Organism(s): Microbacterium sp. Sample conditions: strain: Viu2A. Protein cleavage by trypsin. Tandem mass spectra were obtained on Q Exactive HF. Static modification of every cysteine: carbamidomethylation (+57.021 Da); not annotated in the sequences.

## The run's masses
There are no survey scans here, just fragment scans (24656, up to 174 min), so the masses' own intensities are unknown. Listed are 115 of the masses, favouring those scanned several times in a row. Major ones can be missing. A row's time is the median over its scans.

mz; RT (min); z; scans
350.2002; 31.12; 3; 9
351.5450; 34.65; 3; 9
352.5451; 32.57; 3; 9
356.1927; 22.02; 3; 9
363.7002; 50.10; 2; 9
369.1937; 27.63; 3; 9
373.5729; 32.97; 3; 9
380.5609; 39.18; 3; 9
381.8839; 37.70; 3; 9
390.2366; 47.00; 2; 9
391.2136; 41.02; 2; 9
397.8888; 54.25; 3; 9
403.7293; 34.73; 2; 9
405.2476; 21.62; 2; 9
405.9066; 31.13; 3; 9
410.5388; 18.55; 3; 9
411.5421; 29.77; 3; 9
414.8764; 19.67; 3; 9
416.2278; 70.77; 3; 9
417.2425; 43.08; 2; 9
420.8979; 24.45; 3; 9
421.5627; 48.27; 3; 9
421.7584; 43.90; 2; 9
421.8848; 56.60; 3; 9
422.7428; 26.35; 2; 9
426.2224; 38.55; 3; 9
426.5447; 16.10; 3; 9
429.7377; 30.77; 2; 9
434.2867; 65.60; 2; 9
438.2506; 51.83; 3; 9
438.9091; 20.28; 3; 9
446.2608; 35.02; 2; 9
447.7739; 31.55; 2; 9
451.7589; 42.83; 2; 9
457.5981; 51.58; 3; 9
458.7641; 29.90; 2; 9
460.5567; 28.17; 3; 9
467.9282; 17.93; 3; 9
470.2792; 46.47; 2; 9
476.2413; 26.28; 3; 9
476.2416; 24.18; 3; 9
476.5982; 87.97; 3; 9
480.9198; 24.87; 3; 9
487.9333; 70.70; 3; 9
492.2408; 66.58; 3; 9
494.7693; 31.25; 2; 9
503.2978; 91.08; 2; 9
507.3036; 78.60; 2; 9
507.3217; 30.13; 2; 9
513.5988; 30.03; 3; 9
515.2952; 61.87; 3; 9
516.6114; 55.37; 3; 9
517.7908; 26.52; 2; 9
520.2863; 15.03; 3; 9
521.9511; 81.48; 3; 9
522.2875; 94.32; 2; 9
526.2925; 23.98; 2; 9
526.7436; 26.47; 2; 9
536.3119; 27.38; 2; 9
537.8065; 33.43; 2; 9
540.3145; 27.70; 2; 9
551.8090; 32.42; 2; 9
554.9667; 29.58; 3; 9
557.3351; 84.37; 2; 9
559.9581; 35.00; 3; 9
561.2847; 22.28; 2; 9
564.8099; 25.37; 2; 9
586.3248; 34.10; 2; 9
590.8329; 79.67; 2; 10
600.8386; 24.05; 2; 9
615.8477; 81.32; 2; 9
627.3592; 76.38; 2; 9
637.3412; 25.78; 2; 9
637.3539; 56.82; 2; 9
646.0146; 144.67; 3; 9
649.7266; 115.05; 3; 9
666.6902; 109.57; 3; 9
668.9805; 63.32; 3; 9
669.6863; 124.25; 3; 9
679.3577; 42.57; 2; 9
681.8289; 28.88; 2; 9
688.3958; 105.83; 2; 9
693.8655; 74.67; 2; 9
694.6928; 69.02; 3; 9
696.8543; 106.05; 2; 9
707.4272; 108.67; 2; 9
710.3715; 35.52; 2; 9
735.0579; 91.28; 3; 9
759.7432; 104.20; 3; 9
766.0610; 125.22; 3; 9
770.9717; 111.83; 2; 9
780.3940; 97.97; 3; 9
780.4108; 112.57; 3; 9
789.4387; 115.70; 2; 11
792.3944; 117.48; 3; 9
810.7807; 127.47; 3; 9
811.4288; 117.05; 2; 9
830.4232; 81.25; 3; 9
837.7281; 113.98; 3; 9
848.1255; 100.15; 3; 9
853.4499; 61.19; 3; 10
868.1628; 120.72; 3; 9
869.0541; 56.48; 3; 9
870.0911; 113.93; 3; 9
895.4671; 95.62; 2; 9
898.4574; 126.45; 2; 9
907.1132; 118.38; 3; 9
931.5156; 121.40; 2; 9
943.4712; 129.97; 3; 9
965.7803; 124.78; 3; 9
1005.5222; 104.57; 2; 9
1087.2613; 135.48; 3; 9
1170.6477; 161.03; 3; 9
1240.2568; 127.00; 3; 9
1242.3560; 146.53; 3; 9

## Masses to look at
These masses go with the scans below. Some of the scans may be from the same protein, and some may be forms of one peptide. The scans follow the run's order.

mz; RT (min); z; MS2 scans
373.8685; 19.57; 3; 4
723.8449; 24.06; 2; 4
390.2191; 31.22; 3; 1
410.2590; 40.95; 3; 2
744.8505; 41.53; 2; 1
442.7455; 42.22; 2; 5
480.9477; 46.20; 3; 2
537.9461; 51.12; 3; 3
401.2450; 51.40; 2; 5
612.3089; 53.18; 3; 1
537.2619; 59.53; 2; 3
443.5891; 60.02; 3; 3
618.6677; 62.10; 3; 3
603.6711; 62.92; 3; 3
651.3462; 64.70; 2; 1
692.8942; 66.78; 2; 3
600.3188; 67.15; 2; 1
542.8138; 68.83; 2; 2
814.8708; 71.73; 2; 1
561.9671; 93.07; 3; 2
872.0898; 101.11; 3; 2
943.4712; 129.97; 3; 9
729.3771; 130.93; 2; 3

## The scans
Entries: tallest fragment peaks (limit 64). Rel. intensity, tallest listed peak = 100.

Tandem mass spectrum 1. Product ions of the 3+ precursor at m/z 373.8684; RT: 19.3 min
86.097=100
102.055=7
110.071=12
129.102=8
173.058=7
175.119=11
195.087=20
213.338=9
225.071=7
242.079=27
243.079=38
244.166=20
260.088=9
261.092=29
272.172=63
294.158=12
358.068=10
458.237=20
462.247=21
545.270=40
Interpretation: VGHPAISGEPR
Confidence: confident
Labelled peaks: 86.097 [imm. L/I]; 102.055 [imm. E]; 110.071 [imm. H]; 129.102 [a_2]; 175.119 [y_1]; 195.087 [internal GH]; 272.172 [y_2]; 294.158 [b_3]; 458.237 [y_4]; 462.247 [b_5]; 545.270 [y_5]

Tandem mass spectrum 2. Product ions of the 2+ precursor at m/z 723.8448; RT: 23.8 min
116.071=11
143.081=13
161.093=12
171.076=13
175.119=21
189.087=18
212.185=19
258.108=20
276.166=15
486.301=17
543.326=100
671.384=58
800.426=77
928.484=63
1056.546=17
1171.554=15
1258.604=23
Interpretation: STSDQQEQGPLTR
Confidence: confident
Labelled peaks: 161.093 [a_2]; 171.076 [b_2-H2O]; 175.119 [y_1]; 189.087 [b_2]; 258.108 [b_3-H2O]; 276.166 [y_2]; 486.301 [y_4]; 543.326 [y_5]; 671.384 [y_6]; 800.426 [y_7]; 928.484 [y_8]; 1056.546 [y_9]; 1258.604 [y_11]

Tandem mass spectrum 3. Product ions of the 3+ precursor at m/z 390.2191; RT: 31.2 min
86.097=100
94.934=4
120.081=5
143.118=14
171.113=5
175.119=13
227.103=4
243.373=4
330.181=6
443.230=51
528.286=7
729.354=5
Interpretation: LGIPEAERQR
Confidence: confident
Labelled peaks: 86.097 [imm. L/I]; 143.118 [a_2]; 171.113 [b_2]; 175.119 [y_1]; 227.103 [internal PE]; 330.181 [y_5^2]; 443.230 [y_7^2]; 528.286 [y_9^2]

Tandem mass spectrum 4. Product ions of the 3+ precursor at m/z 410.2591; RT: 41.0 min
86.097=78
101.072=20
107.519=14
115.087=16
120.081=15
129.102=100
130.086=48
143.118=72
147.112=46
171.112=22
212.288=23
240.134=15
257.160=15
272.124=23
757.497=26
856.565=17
Interpretation: VATTVKQILQK
Confidence: probable
Labelled peaks: 86.097 [imm. L/I]; 101.072 [imm. Q]; 129.102 [y_1-H2O]; 130.086 [y_1-NH3]; 143.118 [a_2]; 147.112 [y_1]; 171.112 [b_2]; 257.160 [y_2-H2O]; 757.497 [y_6]; 856.565 [y_7]

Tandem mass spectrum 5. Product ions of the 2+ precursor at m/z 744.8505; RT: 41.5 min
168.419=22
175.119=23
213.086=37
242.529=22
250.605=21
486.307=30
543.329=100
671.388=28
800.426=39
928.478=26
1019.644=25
Against scan 2, the neutral mass is about 42.01 Da heavier. The peaks in common include scan 2's y_1, y_4, y_5, y_6, y_7 and y_8.
Interpretation: (ac)-STSDQQEQGPLTR
Confidence: confident
Labelled peaks: 175.119 [y_1]; 213.086 [b_2-H2O]; 486.307 [y_4]; 543.329 [y_5]; 671.388 [y_6]; 800.426 [y_7]; 928.478 [y_8]

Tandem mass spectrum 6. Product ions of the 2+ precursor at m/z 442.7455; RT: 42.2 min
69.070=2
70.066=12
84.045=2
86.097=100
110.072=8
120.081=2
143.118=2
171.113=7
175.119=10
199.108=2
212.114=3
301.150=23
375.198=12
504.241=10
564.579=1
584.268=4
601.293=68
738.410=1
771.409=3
Compared with scan 3, this peptide measures about 284.16 Da lighter. Recurring here: scan 3's b_2 and y_1. Moved by the same mass, divided by the ion's charge: that scan's y_7^2 to 301.150 (y_5^2 here).
Interpretation: LGIPEAER
Confidence: confident
Labelled peaks: 70.066 [imm. P]; 84.045 [imm. E-H2O]; 86.097 [imm. L/I]; 143.118 [a_2]; 171.113 [b_2]; 175.119 [y_1]; 301.150 [y_5^2]; 375.198 [y_3]; 504.241 [y_4]; 584.268 [y_5-NH3]; 601.293 [y_5]

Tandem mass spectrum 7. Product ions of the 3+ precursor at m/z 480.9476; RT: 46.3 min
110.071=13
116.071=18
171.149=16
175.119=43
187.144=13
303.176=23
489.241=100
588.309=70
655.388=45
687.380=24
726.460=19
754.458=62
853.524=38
Interpretation: TIGRGGIVVVGEGAR
Confidence: probable
Labelled peaks: 175.119 [y_1]; 187.144 [a_2]; 303.176 [y_3]; 489.241 [y_5]; 588.309 [y_6]; 655.388 [b_7]; 687.380 [y_7]; 726.460 [a_8]; 754.458 [b_8]; 853.524 [b_9]

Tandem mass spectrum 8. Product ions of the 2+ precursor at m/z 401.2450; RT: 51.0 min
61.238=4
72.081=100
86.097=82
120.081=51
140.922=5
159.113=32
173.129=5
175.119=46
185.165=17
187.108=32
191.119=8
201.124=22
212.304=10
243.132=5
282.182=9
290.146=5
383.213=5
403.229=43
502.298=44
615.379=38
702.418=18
Interpretation: VSLVLDR
Confidence: confident
Labelled peaks: 72.081 [imm. V]; 86.097 [imm. L/I]; 159.113 [a_2]; 173.129 [internal SL-CO]; 175.119 [y_1]; 187.108 [b_2]; 201.124 [internal SL]; 282.182 [b_3-H2O]; 290.146 [y_2]; 403.229 [y_3]; 502.298 [y_4]; 615.379 [y_5]; 702.418 [y_6]

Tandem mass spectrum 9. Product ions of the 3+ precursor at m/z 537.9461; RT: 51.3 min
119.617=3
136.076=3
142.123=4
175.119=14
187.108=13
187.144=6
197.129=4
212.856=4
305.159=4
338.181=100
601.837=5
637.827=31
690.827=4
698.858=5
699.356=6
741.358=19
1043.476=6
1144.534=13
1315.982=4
Interpretation: ITELRNFERDYR
Confidence: probable
Labelled peaks: 136.076 [imm. Y]; 175.119 [y_1]; 187.144 [a_2]; 197.129 [b_2-H2O]; 305.159 [y_4^2]; 338.181 [y_2]; 637.827 [b_10^2]; 699.356 [y_10^2]; 741.358 [y_11-NH3^2]

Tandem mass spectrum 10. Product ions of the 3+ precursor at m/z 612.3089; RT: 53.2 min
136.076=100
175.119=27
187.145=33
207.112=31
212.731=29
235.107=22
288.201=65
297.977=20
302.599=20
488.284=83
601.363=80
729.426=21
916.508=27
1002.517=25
Interpretation: YAKEHGFSDAQLAELR
Confidence: possible
Not ruled out: YAKEHGFSDAQLAEIR - possible
The sequence fits with Ile and with Leu.
Labelled peaks (first sequence): 136.076 [imm. Y]; 175.119 [y_1]; 207.112 [a_2]; 235.107 [b_2]; 288.201 [y_2]; 488.284 [y_4]; 601.363 [y_5]; 729.426 [y_6]; 1002.517 [y_9]

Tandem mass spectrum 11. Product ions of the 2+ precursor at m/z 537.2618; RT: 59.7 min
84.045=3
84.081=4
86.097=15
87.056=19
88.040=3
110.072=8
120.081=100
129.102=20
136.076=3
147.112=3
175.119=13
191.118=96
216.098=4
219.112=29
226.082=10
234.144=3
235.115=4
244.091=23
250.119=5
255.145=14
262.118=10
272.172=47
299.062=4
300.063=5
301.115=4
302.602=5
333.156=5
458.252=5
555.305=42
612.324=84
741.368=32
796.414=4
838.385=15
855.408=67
Interpretation: AFNEGPWPR
Confidence: confident
Labelled peaks: 84.045 [imm. E-H2O]; 87.056 [imm. N]; 120.081 [imm. F]; 175.119 [y_1]; 191.118 [a_2]; 216.098 [internal NE-CO]; 219.112 [b_2]; 226.082 [internal NE-H2O]; 244.091 [internal NE]; 255.145 [y_2-NH3]; 262.118 [internal FN]; 272.172 [y_2]; 301.115 [internal NEG]; 333.156 [b_3]; 458.252 [y_3]; 555.305 [y_4]; 612.324 [y_5]; 741.368 [y_6]; 838.385 [y_7-NH3]; 855.408 [y_7]

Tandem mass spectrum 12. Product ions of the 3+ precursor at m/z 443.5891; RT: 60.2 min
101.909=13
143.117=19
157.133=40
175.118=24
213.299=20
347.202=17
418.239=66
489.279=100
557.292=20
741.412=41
Interpretation: KADIELAVAAATR
Confidence: confident
Labelled peaks: 175.118 [y_1]; 347.202 [y_3]; 418.239 [y_4]; 489.279 [y_5]; 557.292 [b_5]; 741.412 [b_7]

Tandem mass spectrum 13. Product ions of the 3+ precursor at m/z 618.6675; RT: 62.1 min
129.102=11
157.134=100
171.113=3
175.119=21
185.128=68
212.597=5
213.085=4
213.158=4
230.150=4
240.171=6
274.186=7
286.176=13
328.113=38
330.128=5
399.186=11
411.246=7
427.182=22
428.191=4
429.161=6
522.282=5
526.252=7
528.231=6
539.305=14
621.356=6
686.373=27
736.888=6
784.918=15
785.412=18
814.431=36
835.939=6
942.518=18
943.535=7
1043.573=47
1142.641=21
Interpretation: ALTPDDVVTKQFQHVR
Confidence: confident
Labelled peaks: 157.134 [a_2]; 175.119 [y_1]; 185.128 [b_2]; 213.085 [internal PD]; 230.150 [internal TK]; 274.186 [y_2]; 286.176 [b_3]; 328.113 [internal PDD]; 330.128 [internal DDV]; 411.246 [y_3]; 427.182 [internal PDDV]; 429.161 [internal TPDD]; 526.252 [internal PDDVV]; 539.305 [y_4]; 621.356 [y_10^2]; 686.373 [y_5]; 784.918 [y_13^2]; 785.412 [y_13^2 iso1]; 814.431 [y_6]; 942.518 [y_7]; 1043.573 [y_8]; 1142.641 [y_9]

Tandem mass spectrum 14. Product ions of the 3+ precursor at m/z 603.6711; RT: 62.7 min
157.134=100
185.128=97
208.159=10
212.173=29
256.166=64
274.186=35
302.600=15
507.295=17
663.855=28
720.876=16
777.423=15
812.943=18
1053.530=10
Interpretation: AIALNPTDGIVRGQEVR
Confidence: probable
Labelled peaks: 157.134 [a_2]; 185.128 [b_2]; 256.166 [b_3]; 274.186 [y_2]; 507.295 [y_9^2]; 663.855 [y_12^2]; 720.876 [y_13^2]; 777.423 [y_14^2]; 812.943 [y_15^2]

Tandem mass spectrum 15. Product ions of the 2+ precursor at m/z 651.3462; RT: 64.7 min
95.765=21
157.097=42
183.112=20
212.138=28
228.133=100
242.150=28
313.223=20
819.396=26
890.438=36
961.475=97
Interpretation: VGALAAEAWNTAK
Confidence: probable
Labelled peaks: 157.097 [b_2]; 228.133 [b_3]; 242.150 [internal GAL]; 819.396 [y_7]; 890.438 [y_8]; 961.475 [y_9]

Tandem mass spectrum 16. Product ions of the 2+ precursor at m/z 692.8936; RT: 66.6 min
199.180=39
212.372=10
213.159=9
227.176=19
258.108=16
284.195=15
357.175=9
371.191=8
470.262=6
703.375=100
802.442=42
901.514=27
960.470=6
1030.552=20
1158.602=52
Interpretation: LLGAEVVPVTSGSR
Confidence: probable
Labelled peaks: 199.180 [a_2]; 227.176 [b_2]; 258.108 [internal GAE]; 284.195 [b_3]; 357.175 [internal GAEV]; 371.191 [internal LGAE]; 703.375 [y_7]; 802.442 [y_8]; 901.514 [y_9]; 1030.552 [y_10]; 1158.602 [y_12]

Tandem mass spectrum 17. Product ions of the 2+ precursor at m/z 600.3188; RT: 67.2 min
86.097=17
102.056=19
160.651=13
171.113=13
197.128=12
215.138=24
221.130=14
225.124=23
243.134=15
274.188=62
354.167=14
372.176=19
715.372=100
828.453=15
Interpretation: ELELPTGADVR
Confidence: probable
Labelled peaks: 86.097 [imm. L/I]; 102.056 [a_1]; 215.138 [a_2]; 225.124 [b_2-H2O]; 243.134 [b_2]; 274.188 [y_2]; 354.167 [b_3-H2O]; 372.176 [b_3]; 715.372 [y_7]; 828.453 [y_8]

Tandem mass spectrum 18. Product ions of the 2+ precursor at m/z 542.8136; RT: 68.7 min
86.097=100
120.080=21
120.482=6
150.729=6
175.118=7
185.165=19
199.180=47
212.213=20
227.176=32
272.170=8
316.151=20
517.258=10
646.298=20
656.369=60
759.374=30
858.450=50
Interpretation: IIVIEMNPR
Confidence: confident
Labelled peaks: 86.097 [imm. L/I]; 175.118 [y_1]; 199.180 [a_2]; 227.176 [b_2]; 272.170 [y_2]; 517.258 [y_4]; 646.298 [y_5]; 759.374 [y_6]; 858.450 [y_7]

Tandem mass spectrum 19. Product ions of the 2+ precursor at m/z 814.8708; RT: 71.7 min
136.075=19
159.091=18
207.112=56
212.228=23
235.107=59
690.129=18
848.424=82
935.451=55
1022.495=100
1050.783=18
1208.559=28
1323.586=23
Interpretation: AYADWSSPVNAEYR
Confidence: probable
Labelled peaks: 136.075 [imm. Y]; 159.091 [imm. W]; 207.112 [a_2]; 235.107 [b_2]; 848.424 [y_7]; 935.451 [y_8]; 1022.495 [y_9]; 1208.559 [y_10]; 1323.586 [y_11]

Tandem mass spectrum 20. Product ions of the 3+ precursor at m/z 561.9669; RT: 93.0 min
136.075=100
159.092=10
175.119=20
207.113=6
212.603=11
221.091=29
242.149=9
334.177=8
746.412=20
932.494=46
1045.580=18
Interpretation: YGLAAYIWTNDLKR
Confidence: probable
Labelled peaks: 136.075 [imm. Y]; 159.092 [imm. W]; 175.119 [y_1]; 221.091 [b_2]; 242.149 [internal GLA]; 334.177 [b_3]; 746.412 [y_6]; 932.494 [y_7]; 1045.580 [y_8]

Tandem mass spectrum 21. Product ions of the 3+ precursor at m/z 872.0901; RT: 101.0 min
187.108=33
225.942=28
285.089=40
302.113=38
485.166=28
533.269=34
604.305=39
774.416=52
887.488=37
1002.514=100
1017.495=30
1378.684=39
Interpretation: WDEAAGEIVQHNYVDLGIAAATDR
Confidence: probable
Labelled peaks: 302.113 [b_2]; 533.269 [y_5]; 604.305 [y_6]; 774.416 [y_8]; 887.488 [y_9]; 1002.514 [y_10]; 1378.684 [y_13]

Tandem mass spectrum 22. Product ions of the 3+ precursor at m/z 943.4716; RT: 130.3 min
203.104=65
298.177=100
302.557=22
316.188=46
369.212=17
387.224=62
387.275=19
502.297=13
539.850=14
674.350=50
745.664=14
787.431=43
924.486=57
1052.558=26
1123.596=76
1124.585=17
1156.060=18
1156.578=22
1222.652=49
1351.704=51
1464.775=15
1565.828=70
Interpretation: TTIAMGEESTEITLEVAQHLGDDLVR
Confidence: confident
Labelled peaks: 203.104 [b_2]; 298.177 [b_3-H2O]; 316.188 [b_3]; 369.212 [b_4-H2O]; 387.224 [b_4]; 387.275 [y_3]; 502.297 [y_4]; 674.350 [y_6]; 787.431 [y_7]; 924.486 [y_8]; 1052.558 [y_9]; 1123.596 [y_10]; 1156.060 [y_21^2]; 1222.652 [y_11]; 1351.704 [y_12]; 1464.775 [y_13]; 1565.828 [y_14]

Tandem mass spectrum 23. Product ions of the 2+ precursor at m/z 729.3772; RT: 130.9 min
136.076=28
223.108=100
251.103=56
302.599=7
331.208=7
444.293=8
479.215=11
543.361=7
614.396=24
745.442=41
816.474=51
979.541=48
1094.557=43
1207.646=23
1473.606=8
Interpretation: SYLDYAMAVIVGR
Confidence: confident
Labelled peaks: 136.076 [imm. Y]; 223.108 [a_2]; 251.103 [b_2]; 331.208 [y_3]; 444.293 [y_4]; 479.215 [b_4]; 543.361 [y_5]; 614.396 [y_6]; 745.442 [y_7]; 816.474 [y_8]; 979.541 [y_9]; 1094.557 [y_10]; 1207.646 [y_11]

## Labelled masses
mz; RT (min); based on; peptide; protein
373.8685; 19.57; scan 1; VGHPAISGEPR; Alkene reductase (A0AAD3X2U5)
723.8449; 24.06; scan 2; STSDQQEQGPLTR; Uncharacterized protein (A0AAD4A032)
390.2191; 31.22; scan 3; LGIPEAERQR; Fe-S cluster assembly protein SufB (A0A4Y4BBX2)
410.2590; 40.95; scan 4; VATTVKQILQK; atpD
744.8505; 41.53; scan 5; (ac)-STSDQQEQGPLTR; Uncharacterized protein (A0AAD4A032)
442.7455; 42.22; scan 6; LGIPEAER; Fe-S cluster assembly protein SufB (A0A4Y4BBX2)
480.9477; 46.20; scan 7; TIGRGGIVVVGEGAR; DUF4191 domain-containing protein (A0AAJ5VE38)
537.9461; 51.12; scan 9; ITELRNFERDYR; DivIVA domain-containing protein (A0ACD4B9V8)
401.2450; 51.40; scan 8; VSLVLDR; Beta sliding clamp (A0A4Y4B4R4)
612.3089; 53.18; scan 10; YAKEHGFSDAQLAELR (I or L uncertain); carB
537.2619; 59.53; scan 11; AFNEGPWPR; hpaE
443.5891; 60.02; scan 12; KADIELAVAAATR; hpaE
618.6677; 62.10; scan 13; ALTPDDVVTKQFQHVR; DivIVA domain-containing protein (A0ACD4B9V8)
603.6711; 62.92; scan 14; AIALNPTDGIVRGQEVR; atpD
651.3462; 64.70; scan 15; VGALAAEAWNTAK; DUF445 domain-containing protein (A0ACD4B3R1)
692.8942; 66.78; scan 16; LLGAEVVPVTSGSR; trpB
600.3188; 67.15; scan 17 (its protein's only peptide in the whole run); ELELPTGADVR; Dihydrofolate reductase family protein (A0AAJ5SHJ2) (rests on one peptide)
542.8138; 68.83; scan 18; IIVIEMNPR; carB
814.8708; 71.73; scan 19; AYADWSSPVNAEYR; NYN domain-containing protein (A0ACD4B345)
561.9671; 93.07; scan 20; YGLAAYIWTNDLKR; hpaE
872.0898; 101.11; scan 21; WDEAAGEIVQHNYVDLGIAAATDR; Dihydrolipoamide acetyltransferase component of pyruvate dehydrogenase complex (A0AAD3X6L9)
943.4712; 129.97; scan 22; TTIAMGEESTEITLEVAQHLGDDLVR; atpD
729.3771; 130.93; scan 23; SYLDYAMAVIVGR; gyrA

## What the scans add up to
- Scans 3 and 6: 2 peptides of Fe-S cluster assembly protein SufB (MLI01_27390, A0A4Y4BBX2, Microbacterium maritypicum). These scans cover residues 112-121 of its 472 residues.
- Scans 4, 14 and 22: 3 peptides of F0F1 ATP synthase subunit beta (atpD, A0ACD4B2A3, Microbacterium maritypicum). These scans cover residues 44-86 and 376-386 of its 484 residues.
- Scans 9 and 13: 2 peptides of DivIVA domain-containing protein (NMQ05_07210, A0ACD4B9V8, Microbacterium maritypicum). These scans cover residues 2-17 and 156-167 of its 198 residues.
- Scans 10 and 18: 2 peptides of Carbamoyl phosphate synthase large chain (carB, A0AAJ5VEA5, Microbacterium maritypicum). These scans cover residues 295-303 and 485-500 of its 1095 residues.
- Scans 11, 12 and 20: 3 peptides of 5-carboxymethyl-2-hydroxymuconate semialdehyde dehydrogenase (hpaE, A0AAJ6ASF2, Microbacterium maritypicum). These scans cover residues 50-71 and 417-430 of its 499 residues.